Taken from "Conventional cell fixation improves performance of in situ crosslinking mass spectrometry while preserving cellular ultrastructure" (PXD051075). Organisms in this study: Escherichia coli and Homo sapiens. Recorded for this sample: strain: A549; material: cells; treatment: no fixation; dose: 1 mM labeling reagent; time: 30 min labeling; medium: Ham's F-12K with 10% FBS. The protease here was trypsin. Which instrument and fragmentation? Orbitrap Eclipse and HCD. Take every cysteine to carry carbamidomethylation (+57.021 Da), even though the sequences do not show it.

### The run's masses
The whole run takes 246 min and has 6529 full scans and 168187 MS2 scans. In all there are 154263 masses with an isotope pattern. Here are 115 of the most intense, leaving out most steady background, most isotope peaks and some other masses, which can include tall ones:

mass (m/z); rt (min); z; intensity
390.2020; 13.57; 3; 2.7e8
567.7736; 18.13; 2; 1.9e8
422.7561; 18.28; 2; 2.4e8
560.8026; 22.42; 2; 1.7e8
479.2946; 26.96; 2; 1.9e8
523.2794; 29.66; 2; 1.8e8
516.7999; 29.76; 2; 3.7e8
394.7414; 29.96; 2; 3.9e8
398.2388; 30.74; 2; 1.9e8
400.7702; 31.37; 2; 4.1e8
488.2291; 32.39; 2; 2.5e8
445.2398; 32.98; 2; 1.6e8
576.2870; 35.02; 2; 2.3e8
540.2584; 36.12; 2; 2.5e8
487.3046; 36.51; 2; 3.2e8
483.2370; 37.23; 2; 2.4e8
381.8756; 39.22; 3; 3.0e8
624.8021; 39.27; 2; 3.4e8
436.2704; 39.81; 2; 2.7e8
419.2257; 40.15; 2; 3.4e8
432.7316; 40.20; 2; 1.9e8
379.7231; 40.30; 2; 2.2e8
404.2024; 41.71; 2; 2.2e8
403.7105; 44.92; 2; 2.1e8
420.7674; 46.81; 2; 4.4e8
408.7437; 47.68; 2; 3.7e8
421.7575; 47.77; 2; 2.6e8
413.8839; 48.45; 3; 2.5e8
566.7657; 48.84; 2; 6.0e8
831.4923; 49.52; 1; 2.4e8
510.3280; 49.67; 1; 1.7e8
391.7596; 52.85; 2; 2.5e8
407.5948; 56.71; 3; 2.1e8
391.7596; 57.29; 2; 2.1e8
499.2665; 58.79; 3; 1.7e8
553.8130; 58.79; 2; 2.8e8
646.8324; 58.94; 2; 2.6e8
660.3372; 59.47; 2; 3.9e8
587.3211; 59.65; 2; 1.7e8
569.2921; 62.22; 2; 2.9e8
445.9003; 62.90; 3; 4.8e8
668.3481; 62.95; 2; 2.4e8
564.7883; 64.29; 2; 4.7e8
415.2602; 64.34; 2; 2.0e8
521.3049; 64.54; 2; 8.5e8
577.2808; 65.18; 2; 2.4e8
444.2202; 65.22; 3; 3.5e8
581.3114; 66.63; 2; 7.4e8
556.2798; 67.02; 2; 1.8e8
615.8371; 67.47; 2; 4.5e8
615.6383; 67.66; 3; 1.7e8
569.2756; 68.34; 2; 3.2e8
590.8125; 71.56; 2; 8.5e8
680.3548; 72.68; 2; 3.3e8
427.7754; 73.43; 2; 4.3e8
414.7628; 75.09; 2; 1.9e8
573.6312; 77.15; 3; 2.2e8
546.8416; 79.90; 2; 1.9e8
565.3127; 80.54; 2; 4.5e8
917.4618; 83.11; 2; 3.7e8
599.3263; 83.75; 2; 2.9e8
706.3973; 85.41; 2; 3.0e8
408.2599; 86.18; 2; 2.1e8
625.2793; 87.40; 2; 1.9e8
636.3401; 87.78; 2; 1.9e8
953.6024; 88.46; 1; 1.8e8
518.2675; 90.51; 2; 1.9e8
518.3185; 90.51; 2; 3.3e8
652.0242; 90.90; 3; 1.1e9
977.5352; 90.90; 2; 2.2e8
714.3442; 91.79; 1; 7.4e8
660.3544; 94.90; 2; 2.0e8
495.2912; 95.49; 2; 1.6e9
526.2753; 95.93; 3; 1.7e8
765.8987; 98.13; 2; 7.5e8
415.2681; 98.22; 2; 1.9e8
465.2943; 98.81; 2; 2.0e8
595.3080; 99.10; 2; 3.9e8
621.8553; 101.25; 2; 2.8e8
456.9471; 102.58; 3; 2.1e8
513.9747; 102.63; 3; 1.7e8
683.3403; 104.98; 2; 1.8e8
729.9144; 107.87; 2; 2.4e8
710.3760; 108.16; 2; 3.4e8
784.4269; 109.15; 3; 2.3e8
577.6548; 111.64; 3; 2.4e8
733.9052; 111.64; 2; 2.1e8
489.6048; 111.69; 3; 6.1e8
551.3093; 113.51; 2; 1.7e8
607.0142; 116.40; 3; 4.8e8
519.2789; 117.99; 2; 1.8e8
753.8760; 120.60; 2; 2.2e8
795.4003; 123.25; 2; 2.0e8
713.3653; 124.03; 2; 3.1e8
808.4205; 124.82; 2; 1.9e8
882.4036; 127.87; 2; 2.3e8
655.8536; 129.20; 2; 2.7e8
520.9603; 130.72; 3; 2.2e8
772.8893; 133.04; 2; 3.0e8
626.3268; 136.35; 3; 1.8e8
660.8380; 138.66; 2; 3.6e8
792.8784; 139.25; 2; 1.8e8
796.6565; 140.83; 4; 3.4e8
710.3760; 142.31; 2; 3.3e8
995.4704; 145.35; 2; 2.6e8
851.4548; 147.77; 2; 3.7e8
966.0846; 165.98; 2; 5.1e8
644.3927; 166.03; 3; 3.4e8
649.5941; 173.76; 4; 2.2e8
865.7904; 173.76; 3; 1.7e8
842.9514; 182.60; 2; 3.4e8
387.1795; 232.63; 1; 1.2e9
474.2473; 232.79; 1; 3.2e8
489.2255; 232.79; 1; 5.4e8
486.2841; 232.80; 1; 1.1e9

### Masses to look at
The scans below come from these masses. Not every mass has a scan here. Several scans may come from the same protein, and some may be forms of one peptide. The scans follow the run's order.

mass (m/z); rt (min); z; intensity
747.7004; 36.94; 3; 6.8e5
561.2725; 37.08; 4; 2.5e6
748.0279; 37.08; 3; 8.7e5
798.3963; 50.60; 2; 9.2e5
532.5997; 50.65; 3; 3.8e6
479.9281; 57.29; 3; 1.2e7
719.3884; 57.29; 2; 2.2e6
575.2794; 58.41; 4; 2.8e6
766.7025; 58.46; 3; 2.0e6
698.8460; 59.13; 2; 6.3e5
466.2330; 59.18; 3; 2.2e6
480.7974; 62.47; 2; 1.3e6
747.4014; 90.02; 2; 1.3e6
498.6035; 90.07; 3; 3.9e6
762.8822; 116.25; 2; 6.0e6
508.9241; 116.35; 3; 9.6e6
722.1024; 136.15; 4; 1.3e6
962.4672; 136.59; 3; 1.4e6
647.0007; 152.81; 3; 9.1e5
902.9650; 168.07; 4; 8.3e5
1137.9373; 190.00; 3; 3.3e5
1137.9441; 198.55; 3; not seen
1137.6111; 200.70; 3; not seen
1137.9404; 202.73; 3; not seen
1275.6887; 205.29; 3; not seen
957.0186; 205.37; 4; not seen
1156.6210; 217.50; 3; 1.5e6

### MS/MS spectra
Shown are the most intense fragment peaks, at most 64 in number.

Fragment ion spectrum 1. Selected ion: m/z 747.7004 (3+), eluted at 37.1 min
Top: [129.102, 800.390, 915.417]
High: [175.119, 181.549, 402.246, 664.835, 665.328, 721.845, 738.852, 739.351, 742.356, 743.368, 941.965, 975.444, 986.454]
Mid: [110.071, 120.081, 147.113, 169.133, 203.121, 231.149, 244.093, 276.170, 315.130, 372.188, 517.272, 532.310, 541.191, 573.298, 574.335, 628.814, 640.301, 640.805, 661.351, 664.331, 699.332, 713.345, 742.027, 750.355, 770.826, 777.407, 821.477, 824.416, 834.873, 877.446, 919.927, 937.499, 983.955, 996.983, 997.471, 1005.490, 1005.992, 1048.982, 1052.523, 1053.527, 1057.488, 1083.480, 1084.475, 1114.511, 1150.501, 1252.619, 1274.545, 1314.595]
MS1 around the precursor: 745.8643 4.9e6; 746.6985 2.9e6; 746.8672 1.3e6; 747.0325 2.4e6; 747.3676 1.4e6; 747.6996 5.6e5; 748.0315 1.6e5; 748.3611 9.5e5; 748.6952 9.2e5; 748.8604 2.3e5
Peak assignments: 175.12 y1 +R, 402.25 y3 +LN, 517.27 y4 +D, 743.37 y6 +PE, 372.19 y6^2, 800.39 y7 +G, 276.17 b2 +KF, 574.34 b5 +QGI, 628.81 b10^2, 664.33 b11^2 +A, 821.48 b7-H2O, 742.03 precursor-NH3^3, 110.07 H immonium, 120.08 F immonium, 664.84 b11^2+i, 742.36 precursor-NH3^3+i
Proposed peptide: KFQGIKHECQANGPEDLNR (prob. 99%)
Probable second peptide in the scan: QDAQDLYEAGEKK (2+, m/z 747.86): 147.11 y1, 244.09 b2, 315.13 b3, 532.31 y5, 661.35 y6, 824.42 y7, 937.50 y8, 1052.52 y9

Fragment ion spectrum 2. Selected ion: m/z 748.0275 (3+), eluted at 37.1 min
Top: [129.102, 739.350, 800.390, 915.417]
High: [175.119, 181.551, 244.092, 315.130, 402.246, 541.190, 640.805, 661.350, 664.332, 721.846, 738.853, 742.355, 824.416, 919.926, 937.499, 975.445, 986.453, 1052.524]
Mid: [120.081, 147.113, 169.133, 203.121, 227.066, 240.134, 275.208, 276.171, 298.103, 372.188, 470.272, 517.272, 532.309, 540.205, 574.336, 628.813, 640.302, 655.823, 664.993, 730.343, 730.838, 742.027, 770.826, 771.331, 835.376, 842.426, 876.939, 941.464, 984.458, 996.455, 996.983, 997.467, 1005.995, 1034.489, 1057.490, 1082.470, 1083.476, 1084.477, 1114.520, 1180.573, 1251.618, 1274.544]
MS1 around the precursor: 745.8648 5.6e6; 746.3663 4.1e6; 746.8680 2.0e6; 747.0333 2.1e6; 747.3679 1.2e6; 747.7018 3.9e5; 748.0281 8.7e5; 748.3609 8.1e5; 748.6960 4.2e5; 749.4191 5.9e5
Relative to scan 1, this peptide measures about 0.98 Da heavier. Recurring here: that scan's b5, b10^2, b11^2, y1, y3, y4, y6^2 and y7.
Peak assignments: 175.12 y1 +R, 402.25 y3 +LN, 517.27 y4 +D, 372.19 y6^2 +PE, 800.39 y7 +G, 915.42 y8 +N(deam), 986.45 y9 +A, 1114.52 y10 +Q, 1274.54 y11 +C, 770.83 y13^2 +HE, 919.93 y16^2 +GIK, 1057.49 y18^2 +FQ, 276.17 b2 +KF, 574.34 b5 +QGI, 628.81 b10^2, 664.33 b11^2 +A, 721.85 b12^2 +N(deam), 1034.49 b18^2, 975.45 y17-NH3^2, 655.82 b11-NH3^2, 742.03 precursor-H2O^3, 742.36 precursor-NH3^3, 244.09 internal AN(deam)G, 315.13 internal QAN(deam), 120.08 F immonium, 771.33 y13^2+i
Proposed peptide: KFQGIKHECQAN(deam)GPEDLNR (prob. 99%)

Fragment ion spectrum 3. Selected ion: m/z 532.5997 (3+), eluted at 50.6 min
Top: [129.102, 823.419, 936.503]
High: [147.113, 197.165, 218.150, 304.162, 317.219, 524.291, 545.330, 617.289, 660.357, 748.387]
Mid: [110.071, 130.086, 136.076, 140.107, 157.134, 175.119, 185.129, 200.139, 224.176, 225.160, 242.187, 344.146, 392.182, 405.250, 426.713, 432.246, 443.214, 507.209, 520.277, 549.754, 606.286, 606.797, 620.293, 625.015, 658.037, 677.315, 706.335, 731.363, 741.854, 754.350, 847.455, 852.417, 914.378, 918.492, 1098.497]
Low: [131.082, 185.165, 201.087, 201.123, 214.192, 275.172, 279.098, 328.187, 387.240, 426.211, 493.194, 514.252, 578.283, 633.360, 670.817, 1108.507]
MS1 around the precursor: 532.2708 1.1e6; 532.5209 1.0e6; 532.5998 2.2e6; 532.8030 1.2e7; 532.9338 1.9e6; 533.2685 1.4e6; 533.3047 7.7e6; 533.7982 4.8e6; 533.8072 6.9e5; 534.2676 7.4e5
Peak assignments: 175.12 y1 +R, 304.16 y2 +E, 617.29 y5 +PTD, 754.35 y6 +H, 914.38 y7 +C, 1098.50 y8 +K(prop), 549.75 y8^2, 670.82 y10^2 +EL, 706.34 y11^2 +A, 741.85 y12^2 +A, 185.13 b2 +IA, 157.13 a2, 110.07 H immonium
Proposed peptide: IAAELK(prop)CHPTDER (prob. 90%)

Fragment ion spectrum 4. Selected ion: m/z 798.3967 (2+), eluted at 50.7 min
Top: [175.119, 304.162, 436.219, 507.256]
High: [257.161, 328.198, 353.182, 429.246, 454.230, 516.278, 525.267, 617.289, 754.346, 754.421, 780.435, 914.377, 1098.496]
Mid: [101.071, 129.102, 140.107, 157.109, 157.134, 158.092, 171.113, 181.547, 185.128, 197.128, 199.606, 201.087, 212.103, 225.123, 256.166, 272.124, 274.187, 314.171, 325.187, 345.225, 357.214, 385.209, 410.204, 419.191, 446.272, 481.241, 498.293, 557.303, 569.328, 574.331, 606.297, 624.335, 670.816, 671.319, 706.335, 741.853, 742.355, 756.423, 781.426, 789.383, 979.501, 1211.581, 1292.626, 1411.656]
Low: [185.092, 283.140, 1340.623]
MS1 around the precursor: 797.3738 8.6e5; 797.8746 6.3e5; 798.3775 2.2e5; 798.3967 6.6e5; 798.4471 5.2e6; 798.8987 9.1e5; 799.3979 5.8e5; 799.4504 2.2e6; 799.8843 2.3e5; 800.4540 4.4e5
The same neutral mass as scan 3, in a different charge state and at about the same time. Recurring here: that scan's y2, y5, y6, y7, y8, y10^2, y11^2 and y12^2.
Peak assignments: 175.12 y1 +R, 304.16 y2 +E, 419.19 y3 +D, 617.29 y5 +PT, 754.35 y6 +H, 914.38 y7 +C, 1098.50 y8 +K(prop), 1211.58 y9 +L, 606.30 y9^2, 1340.62 y10 +E, 670.82 y10^2, 1411.66 y11 +A, 706.34 y11^2, 741.85 y12^2 +A, 185.13 b2 +IA, 256.17 b3 +A, 385.21 b4 +E, 498.29 b5 +L, 979.50 b8 +K(prop)CH, 1292.63 b11 +PTD, 157.11 y1-H2O, 158.09 y1-NH3, 157.13 a2, 357.21 a4, 789.38 precursor-H2O^2, 201.09 internal AE, 272.12 internal AAE, 314.17 internal AEL, 671.32 y10^2+i, 742.36 y12^2+i
Proposed peptide: IAAELK(prop)CHPTDER (prob. 90%)

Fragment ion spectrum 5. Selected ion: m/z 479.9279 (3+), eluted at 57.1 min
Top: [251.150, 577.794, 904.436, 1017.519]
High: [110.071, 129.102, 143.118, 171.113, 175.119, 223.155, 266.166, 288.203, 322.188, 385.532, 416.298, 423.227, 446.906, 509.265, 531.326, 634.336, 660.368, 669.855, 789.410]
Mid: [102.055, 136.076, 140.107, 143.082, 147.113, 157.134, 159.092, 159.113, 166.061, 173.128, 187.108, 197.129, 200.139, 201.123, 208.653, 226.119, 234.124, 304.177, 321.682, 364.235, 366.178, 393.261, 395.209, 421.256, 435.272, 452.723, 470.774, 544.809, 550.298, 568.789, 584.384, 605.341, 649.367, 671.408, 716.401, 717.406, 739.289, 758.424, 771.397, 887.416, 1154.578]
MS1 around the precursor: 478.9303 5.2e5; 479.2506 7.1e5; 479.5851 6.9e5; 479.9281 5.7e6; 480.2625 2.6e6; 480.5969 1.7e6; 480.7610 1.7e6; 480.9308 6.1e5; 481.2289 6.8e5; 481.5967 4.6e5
Peak assignments: 175.12 y1 +R, 288.20 y2 +L, 416.30 y3 +K, 208.65 y3^2, 531.33 y4 +D, 266.17 y4^2, 660.37 y5 +E, 789.41 y6 +E, 395.21 y6^2, 904.44 y7 +D, 452.72 y7^2, 1017.52 y8 +L, 509.27 y8^2, 1154.58 y9 +H, 577.79 y9^2, 385.53 y9^3, 634.34 y10^2 +L, 423.23 y10^3, 669.86 y11^2 +A, 446.91 y11^3, 171.11 b2 +VA, 421.26 b4 +LH, 649.37 b6 +LD, 200.14 y3-NH3^2, 321.68 y5-H2O^2, 771.40 y6-H2O, 887.42 y7-NH3, 568.79 y9-H2O^2, 143.12 a2, 393.26 a4, 223.16 internal LH-CO, 251.15 internal LH, 322.19 internal ALH, 364.24 internal LHL, 366.18 internal HLD, 435.27 internal ALHL, 102.06 E immonium, 110.07 H immonium
Proposed peptide: VALHLDEEDKLR (prob. 99%)

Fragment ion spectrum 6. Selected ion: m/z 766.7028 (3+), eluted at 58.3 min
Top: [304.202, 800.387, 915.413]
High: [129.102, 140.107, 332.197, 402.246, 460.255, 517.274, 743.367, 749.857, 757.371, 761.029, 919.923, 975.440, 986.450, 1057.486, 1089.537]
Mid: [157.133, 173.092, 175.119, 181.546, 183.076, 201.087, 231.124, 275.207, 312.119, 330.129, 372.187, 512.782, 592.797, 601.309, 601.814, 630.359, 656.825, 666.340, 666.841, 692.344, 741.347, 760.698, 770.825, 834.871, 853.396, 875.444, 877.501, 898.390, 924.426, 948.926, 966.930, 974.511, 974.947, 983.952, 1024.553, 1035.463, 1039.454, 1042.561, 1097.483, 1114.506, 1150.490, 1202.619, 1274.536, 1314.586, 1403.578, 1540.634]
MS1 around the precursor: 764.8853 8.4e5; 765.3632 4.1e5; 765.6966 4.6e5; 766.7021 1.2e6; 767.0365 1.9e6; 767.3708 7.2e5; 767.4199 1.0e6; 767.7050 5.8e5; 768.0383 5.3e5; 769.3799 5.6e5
Peak assignments: 175.12 y1 +R, 402.25 y3 +LN, 743.37 y6 +PED, 372.19 y6^2, 800.39 y7 +G, 915.41 y8 +N(deam), 986.45 y9 +A, 1114.51 y10 +Q, 1274.54 y11 +C, 1403.58 y12 +E, 1540.63 y13 +H, 770.83 y13^2, 834.87 y14^2 +K, 919.92 y16^2 +GI, 983.95 y17^2 +Q, 1057.49 y18^2 +F, 332.20 b2 +K(prop)F, 460.26 b3 +Q, 517.27 b4 +G, 630.36 b5 +I, 1024.55 b8 +KHE, 512.78 b8^2, 592.80 b9^2 +C, 656.83 b10^2 +Q, 692.34 b11^2 +A, 749.86 b12^2 +N(deam), 948.93 b16^2, 898.39 y8-NH3, 1097.48 y10-NH3, 974.95 y17-H2O^2, 975.44 y17-NH3^2, 877.50 b7-H2O, 741.35 b12-NH3^2, 157.13 a1, 304.20 a2, 760.70 precursor-H2O^3, 761.03 precursor-NH3^3
Proposed peptide: K(prop)FQGIKHECQAN(deam)GPEDLNR (prob. 40%)

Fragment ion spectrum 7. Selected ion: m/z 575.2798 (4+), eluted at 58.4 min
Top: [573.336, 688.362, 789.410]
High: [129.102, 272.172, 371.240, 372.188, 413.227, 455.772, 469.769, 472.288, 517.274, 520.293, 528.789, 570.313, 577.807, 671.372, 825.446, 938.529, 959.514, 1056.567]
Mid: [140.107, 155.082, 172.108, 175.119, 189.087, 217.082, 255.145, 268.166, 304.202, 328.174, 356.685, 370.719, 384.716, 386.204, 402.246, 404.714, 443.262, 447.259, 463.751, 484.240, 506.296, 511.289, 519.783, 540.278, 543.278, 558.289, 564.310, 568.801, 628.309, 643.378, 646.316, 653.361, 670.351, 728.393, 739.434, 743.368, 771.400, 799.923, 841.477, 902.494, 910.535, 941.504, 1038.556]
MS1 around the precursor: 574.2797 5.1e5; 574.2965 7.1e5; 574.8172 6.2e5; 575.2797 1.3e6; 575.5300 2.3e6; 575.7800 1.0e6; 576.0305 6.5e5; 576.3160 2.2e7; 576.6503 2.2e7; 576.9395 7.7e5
Peak assignments: 175.12 y1 +R, 402.25 y3 +LN, 646.32 y5 +ED, 743.37 y6 +P, 372.19 y6^2, 517.27 b4, 628.31 y5-H2O, 304.20 a2
Proposed peptide: K(prop)FQGIKHECQAN(deam)GPEDLNR (prob. 35%)

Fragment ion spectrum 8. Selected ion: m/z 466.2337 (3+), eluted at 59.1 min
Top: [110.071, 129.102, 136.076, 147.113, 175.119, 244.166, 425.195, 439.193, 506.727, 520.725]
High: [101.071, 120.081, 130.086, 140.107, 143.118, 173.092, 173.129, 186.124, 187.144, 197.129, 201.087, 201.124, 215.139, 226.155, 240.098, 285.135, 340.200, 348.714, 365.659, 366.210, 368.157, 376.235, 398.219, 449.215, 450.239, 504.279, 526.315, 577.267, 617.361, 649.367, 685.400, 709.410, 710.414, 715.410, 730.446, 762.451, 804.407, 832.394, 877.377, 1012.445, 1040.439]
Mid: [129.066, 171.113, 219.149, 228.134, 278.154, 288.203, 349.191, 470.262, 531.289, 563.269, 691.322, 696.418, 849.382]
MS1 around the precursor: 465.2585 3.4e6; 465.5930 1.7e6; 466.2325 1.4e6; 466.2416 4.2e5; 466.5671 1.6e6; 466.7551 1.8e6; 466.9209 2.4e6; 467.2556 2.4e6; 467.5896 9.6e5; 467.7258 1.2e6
Peak assignments: 147.11 y1 +K, 244.17 y2 +P, 285.14 b2 +HF, 365.66 b5^2 +REC, 877.38 b6 +F, 439.19 b6^2, 1040.44 b7 +Y, 520.73 b7^2, 577.27 b8^2 +I, 129.10 y1-H2O, 130.09 y1-NH3, 226.16 y2-H2O, 849.38 a6, 1012.45 a7, 110.07 H immonium, 120.08 F immonium, 136.08 Y immonium
Proposed peptide: HFRECFYIPK (prob. 99%)
Probable second peptide in the scan: KLFHLGMS (2+, m/z 466.75): 526.32 b4, 691.32 y6, 696.42 b6, 804.41 y7

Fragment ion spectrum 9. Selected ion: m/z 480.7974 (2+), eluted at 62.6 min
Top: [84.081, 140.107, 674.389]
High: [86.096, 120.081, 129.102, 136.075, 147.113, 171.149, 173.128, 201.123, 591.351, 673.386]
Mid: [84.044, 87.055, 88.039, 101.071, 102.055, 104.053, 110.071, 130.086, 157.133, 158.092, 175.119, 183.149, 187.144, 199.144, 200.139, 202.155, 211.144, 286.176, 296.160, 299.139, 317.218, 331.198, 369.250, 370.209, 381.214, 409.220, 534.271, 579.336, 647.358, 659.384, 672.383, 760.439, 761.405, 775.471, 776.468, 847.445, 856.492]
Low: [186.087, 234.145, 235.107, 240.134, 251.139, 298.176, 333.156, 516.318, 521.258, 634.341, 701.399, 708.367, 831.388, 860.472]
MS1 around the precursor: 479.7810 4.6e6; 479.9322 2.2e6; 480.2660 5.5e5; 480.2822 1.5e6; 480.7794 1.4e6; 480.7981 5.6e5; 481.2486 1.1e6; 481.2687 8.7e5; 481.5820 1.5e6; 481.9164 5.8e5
Peak assignments: 147.11 y1 +K, 317.22 y3 +GI, 776.47 y6 +K(prop)FQ, 369.25 b2 +K(prop)K(prop), 516.32 b3 +F, 701.40 b5 +QG, 129.10 y1-H2O, 130.09 y1-NH3, 157.13 a1, 84.04 Q-NH3 immonium, 84.08 K-NH3 immonium, 86.10 L/I immonium, 101.07 Q immonium, 120.08 F immonium
Proposed peptide: K(prop)K(prop)FQGIK (prob. 75%)

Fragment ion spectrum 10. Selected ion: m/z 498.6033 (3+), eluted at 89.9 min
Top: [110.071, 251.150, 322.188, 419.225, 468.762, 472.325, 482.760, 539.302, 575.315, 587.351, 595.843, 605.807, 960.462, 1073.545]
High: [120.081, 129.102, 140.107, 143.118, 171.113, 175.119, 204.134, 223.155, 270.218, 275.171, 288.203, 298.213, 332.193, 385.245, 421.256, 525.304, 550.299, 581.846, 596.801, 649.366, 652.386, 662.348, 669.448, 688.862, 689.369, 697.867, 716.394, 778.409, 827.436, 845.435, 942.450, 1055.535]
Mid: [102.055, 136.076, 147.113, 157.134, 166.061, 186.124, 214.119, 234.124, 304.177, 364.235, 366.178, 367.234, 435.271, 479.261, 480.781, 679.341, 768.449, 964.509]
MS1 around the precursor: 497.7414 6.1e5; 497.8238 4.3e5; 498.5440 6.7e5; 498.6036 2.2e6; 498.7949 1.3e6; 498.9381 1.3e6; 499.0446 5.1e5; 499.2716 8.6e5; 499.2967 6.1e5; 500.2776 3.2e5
Relative to scan 5, the neutral mass is about 56.03 Da heavier. Shared peaks include scan 5's b2, b4, b6, y1 and y2. Moved by the same mass: scan 5's y3 to 472.33, y4 to 587.35, y5 to 716.39, y6 to 845.44, y7 to 960.46.
Peak assignments: 175.12 y1 +R, 288.20 y2 +L, 472.33 y3 +K(prop), 587.35 y4 +D, 716.39 y5 +E, 845.44 y6 +E, 960.46 y7 +D, 1073.55 y8 +L, 605.81 y9^2 +H, 662.35 y10^2 +L, 697.87 y11^2 +A, 171.11 b2 +VA, 421.26 b4 +LH, 649.37 b6 +LD, 778.41 b7 +E, 942.45 y7-H2O, 1055.54 y8-H2O, 596.80 y9-H2O^2, 688.86 y11-H2O^2, 143.12 a2, 223.16 internal LH-CO, 251.15 internal LH, 270.22 internal K(prop)L-CO, 298.21 internal K(prop)L, 322.19 internal ALH, 364.24 internal LHL, 366.18 internal HLD, 435.27 internal ALHL, 479.26 internal LHLD, 102.06 E immonium, 110.07 H immonium, 689.37 y11-H2O^2+i
Proposed peptide: VALHLDEEDK(prop)LR (prob. 90%)

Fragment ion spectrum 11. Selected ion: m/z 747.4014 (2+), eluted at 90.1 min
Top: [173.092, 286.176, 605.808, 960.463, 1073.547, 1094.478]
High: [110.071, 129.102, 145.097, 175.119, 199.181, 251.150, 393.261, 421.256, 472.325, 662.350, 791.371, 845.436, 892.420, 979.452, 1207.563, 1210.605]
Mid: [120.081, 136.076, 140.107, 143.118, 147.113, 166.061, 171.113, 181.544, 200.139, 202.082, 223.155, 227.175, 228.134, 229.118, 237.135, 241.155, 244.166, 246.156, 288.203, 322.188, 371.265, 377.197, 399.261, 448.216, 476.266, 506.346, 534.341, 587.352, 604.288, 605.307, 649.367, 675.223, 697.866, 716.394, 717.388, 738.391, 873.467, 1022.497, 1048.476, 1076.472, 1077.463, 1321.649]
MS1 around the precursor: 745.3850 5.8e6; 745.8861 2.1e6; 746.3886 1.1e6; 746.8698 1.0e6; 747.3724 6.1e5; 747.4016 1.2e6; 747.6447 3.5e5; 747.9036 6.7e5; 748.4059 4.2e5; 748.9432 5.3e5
The same neutral mass as scan 10, in a different charge state and at about the same time. Recurring here: scan 10's y4, y5, y6, y7, y8, y9^2, y10^2 and y11^2.
Peak assignments: 175.12 y1 +R, 288.20 y2 +L, 472.33 y3 +K(prop), 587.35 y4 +D, 716.39 y5 +E, 845.44 y6 +E, 960.46 y7 +D, 1073.55 y8 +L, 1210.61 y9 +H, 605.81 y9^2, 662.35 y10^2 +L, 697.87 y11^2 +A, 171.11 b2 +VA, 421.26 b4 +LH, 534.34 b5 +L, 649.37 b6 +D, 143.12 a2, 393.26 a4, 506.35 a5, 738.39 precursor-H2O^2, 223.16 internal LH-CO, 229.12 internal LD, 251.15 internal LH, 322.19 internal ALH, 110.07 H immonium
Proposed peptide: VALHLDEEDK(prop)LR (prob. 90%)

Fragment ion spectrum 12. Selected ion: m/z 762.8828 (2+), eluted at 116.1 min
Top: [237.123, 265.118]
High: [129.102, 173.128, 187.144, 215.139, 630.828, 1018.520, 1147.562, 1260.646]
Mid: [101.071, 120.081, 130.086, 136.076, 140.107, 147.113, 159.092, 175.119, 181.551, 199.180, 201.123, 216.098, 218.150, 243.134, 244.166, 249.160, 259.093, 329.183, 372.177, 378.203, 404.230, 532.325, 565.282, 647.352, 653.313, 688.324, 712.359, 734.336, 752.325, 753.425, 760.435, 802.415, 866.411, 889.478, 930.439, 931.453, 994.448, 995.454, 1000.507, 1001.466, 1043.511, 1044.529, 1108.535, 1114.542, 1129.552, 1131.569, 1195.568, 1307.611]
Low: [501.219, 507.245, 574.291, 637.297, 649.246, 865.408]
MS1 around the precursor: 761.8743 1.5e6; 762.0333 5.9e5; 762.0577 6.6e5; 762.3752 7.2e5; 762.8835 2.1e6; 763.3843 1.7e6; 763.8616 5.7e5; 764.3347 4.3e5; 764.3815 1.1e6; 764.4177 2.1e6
Peak assignments: 147.11 y1 +K, 218.15 y2 +A, 404.23 y3 +W, 532.33 y4 +K, 647.35 y5 +D, 760.44 y6 +L, 889.48 y7 +E, 1018.52 y8 +E, 1147.56 y9 +E, 574.29 y9^2, 1260.65 y10 +L, 630.83 y10^2, 712.36 y11^2 +Y, 265.12 b2 +TY, 378.20 b3 +L, 507.25 b4 +E, 1307.61 b10, 129.10 y1-H2O, 130.09 y1-NH3, 201.12 y2-NH3, 1000.51 y8-H2O, 1129.55 y9-H2O, 565.28 y9-H2O^2, 237.12 a2, 215.14 internal LE-CO, 243.13 internal LE, 259.09 internal EE, 372.18 internal LEE, 501.22 internal LEEE, 136.08 Y immonium, 159.09 W immonium
Proposed peptide: TYLEEELDKWAK (prob. 99%)
Probable second peptide in the scan: TVQSLEIDLDSM(ox)R (2+, m/z 761.87): 175.12 y1, 329.18 b3, 637.30 y5, 752.33 y6, 865.41 y7, 994.45 y8

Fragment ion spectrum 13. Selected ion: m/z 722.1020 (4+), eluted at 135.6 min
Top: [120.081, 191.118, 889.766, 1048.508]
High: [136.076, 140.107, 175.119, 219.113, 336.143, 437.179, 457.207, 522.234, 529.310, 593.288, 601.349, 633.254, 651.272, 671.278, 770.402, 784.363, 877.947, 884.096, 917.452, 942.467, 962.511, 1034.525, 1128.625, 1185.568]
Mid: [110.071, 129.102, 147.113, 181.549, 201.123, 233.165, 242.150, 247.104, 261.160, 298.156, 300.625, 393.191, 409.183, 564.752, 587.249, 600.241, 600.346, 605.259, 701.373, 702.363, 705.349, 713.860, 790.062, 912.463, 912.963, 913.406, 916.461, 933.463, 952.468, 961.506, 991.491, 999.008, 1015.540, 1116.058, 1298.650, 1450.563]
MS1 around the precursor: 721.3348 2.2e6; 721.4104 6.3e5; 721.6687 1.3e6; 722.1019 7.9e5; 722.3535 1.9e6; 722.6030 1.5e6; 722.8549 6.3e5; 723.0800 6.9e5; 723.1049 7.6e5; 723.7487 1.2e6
Peak assignments: 175.12 y1 +R, 393.19 y3 +SM, 522.23 y4 +E, 651.27 y5 +E, 991.49 y8 +LNI, 1048.51 y9 +G, 1185.57 y10 +H, 593.29 y10^2, 1298.65 y11 +L, 713.86 y12^2 +Q, 770.40 y13^2 +L, 877.95 y15^2 +SQ, 942.47 y16^2 +E, 999.01 y17^2 +I, 1034.53 y18^2 +A, 1116.06 y19^2 +Y, 790.06 y20^3 +H, 889.77 y23^3 +PSD, 219.11 b2 +AF, 705.35 y12-NH3^2, 933.46 y16-H2O^2, 298.16 b3-H2O, 191.12 a2, 242.15 internal QL, 437.18 internal PSDH, 600.24 internal PSDHY, 671.28 internal PSDHYA, 110.07 H immonium, 120.08 F immonium, 136.08 Y immonium
Proposed peptide: AFPSDHYAIESQLQLHGLNIEESMR (prob. 99%)

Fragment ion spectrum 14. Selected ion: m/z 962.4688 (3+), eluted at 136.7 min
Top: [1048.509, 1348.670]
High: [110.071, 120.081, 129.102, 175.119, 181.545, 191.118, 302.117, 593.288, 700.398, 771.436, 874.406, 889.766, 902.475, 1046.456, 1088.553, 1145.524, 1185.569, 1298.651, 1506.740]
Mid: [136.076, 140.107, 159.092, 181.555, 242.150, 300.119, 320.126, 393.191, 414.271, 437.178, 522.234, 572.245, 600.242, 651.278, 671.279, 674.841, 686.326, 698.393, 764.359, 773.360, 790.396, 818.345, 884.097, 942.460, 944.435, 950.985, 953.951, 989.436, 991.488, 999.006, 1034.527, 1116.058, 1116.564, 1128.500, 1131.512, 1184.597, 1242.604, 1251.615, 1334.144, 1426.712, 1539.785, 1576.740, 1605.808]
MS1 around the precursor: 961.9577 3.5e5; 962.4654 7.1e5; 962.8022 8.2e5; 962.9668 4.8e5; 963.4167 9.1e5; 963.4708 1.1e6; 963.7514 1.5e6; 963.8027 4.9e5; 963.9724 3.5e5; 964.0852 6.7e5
The same neutral mass as scan 13, in a different charge state. Shared peaks include that scan's y10, y10^2, y11, y16^2, y17^2, y18^2, y19^2 and y23^3.
Peak assignments: 175.12 y1 +R, 393.19 y3 +SM, 522.23 y4 +E, 651.28 y5 +E, 764.36 y6 +I, 991.49 y8 +LN, 1048.51 y9 +G, 1185.57 y10 +H, 593.29 y10^2, 1298.65 y11 +L, 1426.71 y12 +Q, 1539.79 y13 +L, 942.46 y16^2 +ESQ, 999.01 y17^2 +I, 1034.53 y18^2 +A, 1116.06 y19^2 +Y, 1184.60 y20^2 +H, 1334.14 y23^2 +PSD, 889.77 y23^3, 818.35 b7, 1131.51 b10 +AIE, 191.12 a2, 300.12 internal PSD, 437.18 internal PSDH, 600.24 internal PSDHY, 671.28 internal PSDHYA, 110.07 H immonium, 120.08 F immonium, 136.08 Y immonium, 1116.56 y19^2+i
Proposed peptide: AFPSDHYAIESQLQLHGLNIEESMR (prob. 99%)
Probable second peptide in the scan: STMVGTPYWMAPEVVTR (2+, m/z 962.97): 320.13 b3, 700.40 y6, 771.44 y7, 902.48 y8, 1088.55 y9, 1251.62 y10, 1348.67 y11, 1506.74 y13, 1605.81 y14

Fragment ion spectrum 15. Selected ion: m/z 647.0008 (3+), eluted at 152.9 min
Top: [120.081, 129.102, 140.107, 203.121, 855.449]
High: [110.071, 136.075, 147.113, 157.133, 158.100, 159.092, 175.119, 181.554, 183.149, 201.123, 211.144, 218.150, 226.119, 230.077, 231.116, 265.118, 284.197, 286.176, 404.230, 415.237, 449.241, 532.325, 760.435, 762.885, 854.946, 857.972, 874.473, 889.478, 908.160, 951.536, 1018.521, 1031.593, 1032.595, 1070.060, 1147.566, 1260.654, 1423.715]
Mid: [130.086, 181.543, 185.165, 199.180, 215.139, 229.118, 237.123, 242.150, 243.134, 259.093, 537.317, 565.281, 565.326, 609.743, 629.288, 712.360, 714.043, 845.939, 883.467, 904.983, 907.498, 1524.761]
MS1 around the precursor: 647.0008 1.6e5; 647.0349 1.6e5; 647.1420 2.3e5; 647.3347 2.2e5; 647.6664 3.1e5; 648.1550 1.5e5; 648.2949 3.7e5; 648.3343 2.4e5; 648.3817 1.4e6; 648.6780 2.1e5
Compared with scan 12, this peptide measures about 414.23 Da heavier. Recurring here: scan 12's y3, y4, y6, y7, y8, y9, y10 and y11^2.
Peak assignments: 147.11 y1 +K, 218.15 y2 +A, 404.23 y3 +W, 532.33 y4 +K, 760.44 y6 +LD, 889.48 y7 +E, 1018.52 y8 +E, 1147.57 y9 +E, 1260.65 y10 +L, 1423.72 y11 +Y, 712.36 y11^2, 1524.76 y12 +T, 762.89 y12^2, 854.95 y13^2 +K(prop), 231.12 b2 +MV, 415.24 b3 +K(prop), 129.10 y1-H2O, 130.09 y1-NH3, 201.12 y2-NH3, 565.28 y9-H2O^2, 845.94 y13-H2O^2, 203.12 a2, 449.24 internal K(prop)TY, 136.08 Y immonium, 159.09 W immonium, 855.45 y13^2+i
Proposed peptide: MVK(prop)TYLEEELDKWAK (prob. 90%)

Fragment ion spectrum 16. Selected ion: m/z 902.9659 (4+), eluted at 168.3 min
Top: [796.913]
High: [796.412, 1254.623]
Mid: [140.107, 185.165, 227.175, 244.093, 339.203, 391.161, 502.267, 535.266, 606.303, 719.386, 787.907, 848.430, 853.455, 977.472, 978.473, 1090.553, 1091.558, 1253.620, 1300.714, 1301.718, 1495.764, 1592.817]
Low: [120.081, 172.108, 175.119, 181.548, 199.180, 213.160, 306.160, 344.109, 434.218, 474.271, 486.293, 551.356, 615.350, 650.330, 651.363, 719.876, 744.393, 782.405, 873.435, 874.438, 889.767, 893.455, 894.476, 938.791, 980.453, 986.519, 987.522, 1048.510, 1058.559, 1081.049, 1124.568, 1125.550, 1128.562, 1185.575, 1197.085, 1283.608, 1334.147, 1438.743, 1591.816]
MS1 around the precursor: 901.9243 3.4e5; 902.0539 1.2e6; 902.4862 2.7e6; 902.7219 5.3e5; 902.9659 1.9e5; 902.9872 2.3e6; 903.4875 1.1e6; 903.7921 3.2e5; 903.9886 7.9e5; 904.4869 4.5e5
Peak assignments: 175.12 y1 +R, 306.16 y2 +M, 1048.51 y9, 1185.58 y10 +H, 1334.15 y23^2, 889.77 y23^3, 938.79 y24^3 +F, 227.18 b2 +IL, 199.18 a2, 120.08 F immonium
Proposed peptide: ILLEAK(prop)AFPSDHYAIESQLQLHGLNIEESMR (prob. 40%)

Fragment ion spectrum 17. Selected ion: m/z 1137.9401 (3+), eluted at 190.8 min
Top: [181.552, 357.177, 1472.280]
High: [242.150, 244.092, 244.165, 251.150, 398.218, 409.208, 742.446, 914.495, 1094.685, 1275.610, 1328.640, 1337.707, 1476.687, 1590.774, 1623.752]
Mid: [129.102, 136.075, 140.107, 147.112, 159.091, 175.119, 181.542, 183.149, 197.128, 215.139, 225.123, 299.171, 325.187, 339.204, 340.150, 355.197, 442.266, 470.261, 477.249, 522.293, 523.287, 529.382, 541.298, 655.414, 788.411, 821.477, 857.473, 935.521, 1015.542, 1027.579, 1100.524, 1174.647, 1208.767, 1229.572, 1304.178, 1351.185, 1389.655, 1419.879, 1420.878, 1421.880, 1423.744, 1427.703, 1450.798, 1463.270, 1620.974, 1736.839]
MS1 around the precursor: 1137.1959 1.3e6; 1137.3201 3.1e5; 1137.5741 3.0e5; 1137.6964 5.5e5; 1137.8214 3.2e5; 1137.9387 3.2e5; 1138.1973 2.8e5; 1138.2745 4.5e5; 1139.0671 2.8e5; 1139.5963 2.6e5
Peak assignments: 147.11 y1 +K, 244.17 y2 +P, 655.41 y6, 742.45 y7 +S, 857.47 y8 +N(deam), 914.50 y9 +G, 1027.58 y10 +L, 1174.65 y11 +F, 1337.71 y12 +Y, 1450.80 y13 +I, 242.15 b2 +IQ, 357.18 b3 +D, 470.26 b4 +L, 129.10 y1-H2O, 355.20 y3-NH3, 1463.27 y27-NH3^2, 225.12 b2-NH3, 340.15 b3-NH3, 442.27 a4, 299.17 internal NAI, 339.20 internal LQP, 409.21 internal PPVD, 522.29 internal PPVDL, 136.08 Y immonium
Proposed peptide: IQDLPPVDLSLVNKDENAIYFLGN(deam)SLGLQPK (prob. 90%)

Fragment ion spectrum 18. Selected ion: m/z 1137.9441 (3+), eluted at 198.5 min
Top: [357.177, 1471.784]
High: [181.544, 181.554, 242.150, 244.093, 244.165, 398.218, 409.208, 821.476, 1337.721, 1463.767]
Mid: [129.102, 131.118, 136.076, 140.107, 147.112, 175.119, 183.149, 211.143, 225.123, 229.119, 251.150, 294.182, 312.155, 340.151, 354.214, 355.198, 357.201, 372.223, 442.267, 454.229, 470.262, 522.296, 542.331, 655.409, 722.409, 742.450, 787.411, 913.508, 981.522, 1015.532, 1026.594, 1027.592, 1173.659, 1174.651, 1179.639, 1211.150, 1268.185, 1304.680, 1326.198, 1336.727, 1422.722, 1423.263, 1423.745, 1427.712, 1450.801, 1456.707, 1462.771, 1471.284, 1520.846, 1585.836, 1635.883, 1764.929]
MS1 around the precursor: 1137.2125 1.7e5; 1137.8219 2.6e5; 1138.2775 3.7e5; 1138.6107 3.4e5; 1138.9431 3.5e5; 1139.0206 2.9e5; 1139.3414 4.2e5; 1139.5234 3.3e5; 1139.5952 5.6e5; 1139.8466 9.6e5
The same precursor as scan 17, but 8 min later. A modification may sit on another residue here, which would move the fragments between the two sites. Shared peaks include scan 17's b2, b3, b4, y1, y2, y6 and y7.
Peak assignments: 147.11 y1 +K, 244.17 y2 +P, 372.22 y3 +Q, 542.33 y5 +GL, 655.41 y6 +L, 742.45 y7 +S, 913.51 y9 +GN, 1026.59 y10 +L, 1173.66 y11 +F, 1336.73 y12 +Y, 1520.85 y14 +AI, 1635.88 y15 +N(deam), 1764.93 y16 +E, 1211.15 y22^2, 1423.26 y26^2, 1471.78 y27^2 +P, 1585.84 y29^2 +DL, 242.15 b2 +IQ, 357.18 b3 +D, 470.26 b4 +L, 129.10 y1-H2O, 354.21 y3-H2O, 355.20 y3-NH3, 1462.77 y27-H2O^2, 225.12 b2-NH3, 340.15 b3-NH3, 1174.65 b11-NH3, 442.27 a4, 183.15 internal LP-CO, 211.14 internal LP, 229.12 internal DL, 244.09 internal QD, 294.18 internal PPV, 312.16 internal PVD, 409.21 internal PPVD, 454.23 internal QDLP, 522.30 internal PPVDL, 136.08 Y immonium, 1027.59 y10+i
Proposed peptide: IQDLPPVDLSLVNKDEN(deam)AIYFLGNSLGLQPK (prob. 50%) / IQDLPPVDLSLVN(deam)KDENAIYFLGNSLGLQPK (prob. 5%)
The doubt is over which residue is modified.

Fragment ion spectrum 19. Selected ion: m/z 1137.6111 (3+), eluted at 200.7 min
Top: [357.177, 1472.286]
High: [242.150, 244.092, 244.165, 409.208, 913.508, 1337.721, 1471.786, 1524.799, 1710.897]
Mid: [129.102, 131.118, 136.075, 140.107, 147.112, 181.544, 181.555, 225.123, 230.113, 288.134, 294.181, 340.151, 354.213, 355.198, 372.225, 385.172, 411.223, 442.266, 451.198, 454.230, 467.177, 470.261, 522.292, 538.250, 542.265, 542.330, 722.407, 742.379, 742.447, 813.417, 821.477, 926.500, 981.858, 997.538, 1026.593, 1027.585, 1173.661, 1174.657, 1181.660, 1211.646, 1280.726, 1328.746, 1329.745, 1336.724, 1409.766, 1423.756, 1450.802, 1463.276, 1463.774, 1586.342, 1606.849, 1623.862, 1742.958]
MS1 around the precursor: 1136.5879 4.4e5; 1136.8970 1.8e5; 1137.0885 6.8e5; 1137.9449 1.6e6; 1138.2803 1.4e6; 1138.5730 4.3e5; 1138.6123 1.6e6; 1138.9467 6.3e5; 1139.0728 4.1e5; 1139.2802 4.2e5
Compared with scan 17, the neutral mass is about 0.99 Da lighter. The peaks in common include scan 17's b2, b3, b4, y1, y2 and y7. Shifted by that mass: that scan's y9 to 913.51, y10 to 1026.59, y11 to 1173.66, y12 to 1336.72.
Peak assignments: 147.11 y1 +K, 244.17 y2 +P, 372.23 y3 +Q, 542.33 y5 +GL, 742.45 y7 +SL, 913.51 y9 +GN, 1026.59 y10 +L, 1173.66 y11 +F, 1336.72 y12 +Y, 242.15 b2 +IQ, 357.18 b3 +D, 470.26 b4 +L, 1463.77 b27^2, 129.10 y1-H2O, 354.21 y3-H2O, 355.20 y3-NH3, 225.12 b2-NH3, 340.15 b3-NH3, 1623.86 b30-H2O^2, 442.27 a4, 294.18 internal PPV, 409.21 internal PPVD, 454.23 internal QDLP, 522.29 internal PPVDL, 136.08 Y immonium, 1174.66 y11+i
Proposed peptide: IQDLPPVDLSLVNKDENAIYFLGNSLGLQPK (prob. 90%)

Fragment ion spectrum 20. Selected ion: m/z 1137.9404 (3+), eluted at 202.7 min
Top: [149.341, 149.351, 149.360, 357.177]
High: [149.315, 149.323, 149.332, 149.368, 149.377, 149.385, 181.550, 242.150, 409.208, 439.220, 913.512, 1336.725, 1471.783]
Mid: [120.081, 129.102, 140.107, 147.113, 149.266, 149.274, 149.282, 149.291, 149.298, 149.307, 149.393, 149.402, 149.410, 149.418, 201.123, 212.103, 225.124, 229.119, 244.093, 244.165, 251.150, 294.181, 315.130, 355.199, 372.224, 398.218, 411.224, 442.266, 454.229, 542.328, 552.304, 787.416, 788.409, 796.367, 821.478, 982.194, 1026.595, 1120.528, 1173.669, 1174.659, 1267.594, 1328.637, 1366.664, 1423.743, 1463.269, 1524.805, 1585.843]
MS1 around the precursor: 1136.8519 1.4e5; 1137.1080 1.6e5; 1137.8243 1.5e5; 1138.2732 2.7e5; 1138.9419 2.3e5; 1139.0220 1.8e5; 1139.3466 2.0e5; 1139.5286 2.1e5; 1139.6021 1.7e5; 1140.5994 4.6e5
Peak assignments: 147.11 y1 +K, 244.17 y2 +P, 372.22 y3 +Q, 542.33 y5 +GL, 913.51 y9, 1026.60 y10 +L, 1173.67 y11 +F, 1336.73 y12 +Y, 1471.78 y27^2, 1585.84 y29^2 +DL, 242.15 b2 +IQ, 357.18 b3 +D, 129.10 y1-H2O, 355.20 y3-NH3, 1463.27 y27-NH3^2, 225.12 b2-NH3, 294.18 internal PPV, 409.21 internal PPVD, 454.23 internal QDLP, 120.08 F immonium
Proposed peptide: IQDLPPVDLSLVNKDEN(deam)AIYFLGNSLGLQPK (prob. 50%) / IQDLPPVDLSLVN(deam)KDENAIYFLGNSLGLQPK (prob. 35%)
The doubt is over which residue is modified.

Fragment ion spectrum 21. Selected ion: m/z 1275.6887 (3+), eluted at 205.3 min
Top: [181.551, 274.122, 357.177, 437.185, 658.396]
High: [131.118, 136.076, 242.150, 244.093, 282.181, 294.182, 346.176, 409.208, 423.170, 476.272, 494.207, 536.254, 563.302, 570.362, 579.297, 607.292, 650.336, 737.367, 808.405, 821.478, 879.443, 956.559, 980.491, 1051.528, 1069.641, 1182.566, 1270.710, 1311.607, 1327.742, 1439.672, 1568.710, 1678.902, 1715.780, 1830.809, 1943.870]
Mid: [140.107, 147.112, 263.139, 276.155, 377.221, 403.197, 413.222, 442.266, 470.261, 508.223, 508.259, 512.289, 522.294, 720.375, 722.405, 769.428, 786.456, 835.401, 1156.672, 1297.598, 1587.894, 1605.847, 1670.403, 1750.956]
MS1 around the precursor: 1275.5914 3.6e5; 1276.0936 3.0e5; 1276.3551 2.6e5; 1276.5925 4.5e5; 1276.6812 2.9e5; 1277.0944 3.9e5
Peak assignments: 147.11 y1 +K, 377.22 y3 +MV, 658.40 y5 +PK(prop), 786.46 y6 +Q, 956.56 y8 +GL, 1069.64 y9 +L, 1156.67 y10 +S, 1270.71 y11 +N, 1327.74 y12 +G, 1587.89 y14 +FL, 1750.96 y15 +Y, 242.15 b2 +IQ, 357.18 b3 +D, 470.26 b4 +L, 769.43 y6-NH3, 442.27 a4, 294.18 internal PPV, 409.21 internal PPVD, 413.22 internal PK(prop)M, 512.29 internal PK(prop)MV, 522.29 internal PPVDL, 136.08 Y immonium
Proposed peptide: IQDLPPVDLSLVNKDENAIYFLGNSLGLQPK(prop)MVK (prob. 40%)

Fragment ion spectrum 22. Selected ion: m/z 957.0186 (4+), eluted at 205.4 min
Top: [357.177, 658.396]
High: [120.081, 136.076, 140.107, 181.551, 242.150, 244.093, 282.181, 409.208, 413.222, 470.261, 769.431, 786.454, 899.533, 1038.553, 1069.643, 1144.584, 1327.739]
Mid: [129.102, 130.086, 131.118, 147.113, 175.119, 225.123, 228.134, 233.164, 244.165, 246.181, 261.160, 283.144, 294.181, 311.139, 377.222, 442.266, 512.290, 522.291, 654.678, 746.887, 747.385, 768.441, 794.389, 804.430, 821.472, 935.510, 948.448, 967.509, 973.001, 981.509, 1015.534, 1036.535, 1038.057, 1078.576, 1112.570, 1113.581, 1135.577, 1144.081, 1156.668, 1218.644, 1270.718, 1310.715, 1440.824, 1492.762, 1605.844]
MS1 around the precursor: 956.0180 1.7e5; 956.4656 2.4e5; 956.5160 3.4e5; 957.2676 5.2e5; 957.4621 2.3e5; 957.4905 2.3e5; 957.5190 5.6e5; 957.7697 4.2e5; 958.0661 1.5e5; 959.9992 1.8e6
Relative to scan 19, the neutral mass is about 414.23 Da heavier. The peaks in common include scan 19's b2, b3, b4 and y1. Shifted by that mass: scan 19's y2 to 658.40 (y5 here), y3 to 786.45 (y6 here), y7 to 1156.67 (y10 here), y9 to 1327.74 (y12 here), y10 to 1440.82 (y13 here).
Peak assignments: 147.11 y1 +K, 246.18 y2 +V, 377.22 y3 +M, 658.40 y5 +PK(prop), 786.45 y6 +Q, 899.53 y7 +L, 1069.64 y9 +LG, 1156.67 y10 +S, 1270.72 y11 +N, 1327.74 y12 +G, 1440.82 y13 +L, 242.15 b2 +IQ, 357.18 b3 +D, 470.26 b4 +L, 1078.58 b10, 981.51 b18^2, 1038.06 b19^2 +I, 129.10 y1-H2O, 130.09 y1-NH3, 769.43 y6-NH3, 1310.72 y12-NH3, 225.12 b2-NH3, 973.00 b18-NH3^2, 442.27 a4, 233.16 internal FL-CO, 244.09 internal QD, 261.16 internal FL, 282.18 internal PK(prop), 283.14 internal YF-CO, 294.18 internal PPV, 311.14 internal YF, 409.21 internal PPVD, 413.22 internal PK(prop)M, 512.29 internal PK(prop)MV, 522.29 internal PPVDL, 120.08 F immonium, 136.08 Y immonium, 1038.55 b19^2+i
Proposed peptide: IQDLPPVDLSLVNKDENAIYFLGNSLGLQPK(prop)MVK (prob. 90%)

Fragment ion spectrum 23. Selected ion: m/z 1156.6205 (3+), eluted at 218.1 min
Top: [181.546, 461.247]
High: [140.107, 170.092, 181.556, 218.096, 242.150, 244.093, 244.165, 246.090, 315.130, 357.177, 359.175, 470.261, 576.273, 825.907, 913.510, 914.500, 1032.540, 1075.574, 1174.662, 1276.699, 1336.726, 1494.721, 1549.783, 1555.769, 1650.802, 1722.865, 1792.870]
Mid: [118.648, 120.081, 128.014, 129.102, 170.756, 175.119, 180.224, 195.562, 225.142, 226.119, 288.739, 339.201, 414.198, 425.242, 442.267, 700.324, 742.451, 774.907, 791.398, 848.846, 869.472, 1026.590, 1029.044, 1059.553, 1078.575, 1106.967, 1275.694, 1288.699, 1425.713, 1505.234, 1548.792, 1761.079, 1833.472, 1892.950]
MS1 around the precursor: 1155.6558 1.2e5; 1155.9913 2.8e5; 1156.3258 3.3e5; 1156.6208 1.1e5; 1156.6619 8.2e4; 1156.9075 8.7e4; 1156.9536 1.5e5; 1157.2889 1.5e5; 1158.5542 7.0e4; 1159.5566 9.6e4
Peak assignments: 244.17 y2 +PK, 742.45 y7, 913.51 y9 +GN, 1026.59 y10 +L, 1336.73 y12 +YF, 242.15 b2 +IQ, 357.18 b3 +D, 470.26 b4 +L, 1078.58 b10, 129.10 y1-H2O, 442.27 a4, 120.08 F immonium
Proposed peptide: IQDLPPVDLSLVNK(prop)DENAIYFLGNSLGLQPK with an M+1 precursor (prob. 40%)

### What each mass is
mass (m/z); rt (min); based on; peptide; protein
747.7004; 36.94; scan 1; KFQGIKHECQANGPEDLNR; DSTN
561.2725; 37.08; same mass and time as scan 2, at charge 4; KFQGIKHECQAN(deam)GPEDLNR; DSTN
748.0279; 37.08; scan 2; KFQGIKHECQAN(deam)GPEDLNR; DSTN
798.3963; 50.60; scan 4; IAAELK(prop)CHPTDER; KYNU
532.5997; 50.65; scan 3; IAAELK(prop)CHPTDER; KYNU
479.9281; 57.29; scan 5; VALHLDEEDKLR; KYNU
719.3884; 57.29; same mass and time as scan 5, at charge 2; VALHLDEEDKLR; KYNU
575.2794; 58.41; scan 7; K(prop)FQGIKHECQAN(deam)GPEDLNR (only a guess); DSTN, if the peptide is right
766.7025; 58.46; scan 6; K(prop)FQGIKHECQAN(deam)GPEDLNR (only a guess); DSTN, if the peptide is right
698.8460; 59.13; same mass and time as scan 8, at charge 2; HFRECFYIPK; KYNU
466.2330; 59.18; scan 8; HFRECFYIPK; KYNU
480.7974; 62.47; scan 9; K(prop)K(prop)FQGIK (uncertain); DSTN, if the peptide is right
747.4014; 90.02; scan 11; VALHLDEEDK(prop)LR; KYNU
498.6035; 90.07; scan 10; VALHLDEEDK(prop)LR; KYNU
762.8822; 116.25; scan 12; TYLEEELDKWAK; KYNU
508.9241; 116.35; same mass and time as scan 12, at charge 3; TYLEEELDKWAK; KYNU
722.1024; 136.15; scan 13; AFPSDHYAIESQLQLHGLNIEESMR; KYNU
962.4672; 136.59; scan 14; AFPSDHYAIESQLQLHGLNIEESMR; KYNU
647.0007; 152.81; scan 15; MVK(prop)TYLEEELDKWAK; KYNU
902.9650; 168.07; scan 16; ILLEAK(prop)AFPSDHYAIESQLQLHGLNIEESMR (only a guess); KYNU, if the peptide is right
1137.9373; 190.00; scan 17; IQDLPPVDLSLVNKDENAIYFLGN(deam)SLGLQPK; KYNU
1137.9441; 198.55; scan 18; IQDLPPVDLSLVNKDEN(deam)AIYFLGNSLGLQPK (uncertain); KYNU, if the peptide is right
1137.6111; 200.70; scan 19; IQDLPPVDLSLVNKDENAIYFLGNSLGLQPK; KYNU
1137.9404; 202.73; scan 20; IQDLPPVDLSLVNKDEN(deam)AIYFLGNSLGLQPK (only a guess); KYNU, if the peptide is right
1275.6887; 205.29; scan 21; IQDLPPVDLSLVNKDENAIYFLGNSLGLQPK(prop)MVK (only a guess); KYNU, if the peptide is right
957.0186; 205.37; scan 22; IQDLPPVDLSLVNKDENAIYFLGNSLGLQPK(prop)MVK; KYNU
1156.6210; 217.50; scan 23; IQDLPPVDLSLVNK(prop)DENAIYFLGNSLGLQPK with an M+1 precursor (only a guess); KYNU, if the peptide is right

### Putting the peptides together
- Scans 3, 4, 5, 8, 10, 11, 12, 13, 14, 15, 17, 19 and 22: 8 peptides of Kynureninase (KYNU, Q16719). These scans cover residues 16-96 and 164-188 of its 465 residues. Scans 16, 18, 20, 21 and 23 may belong here too.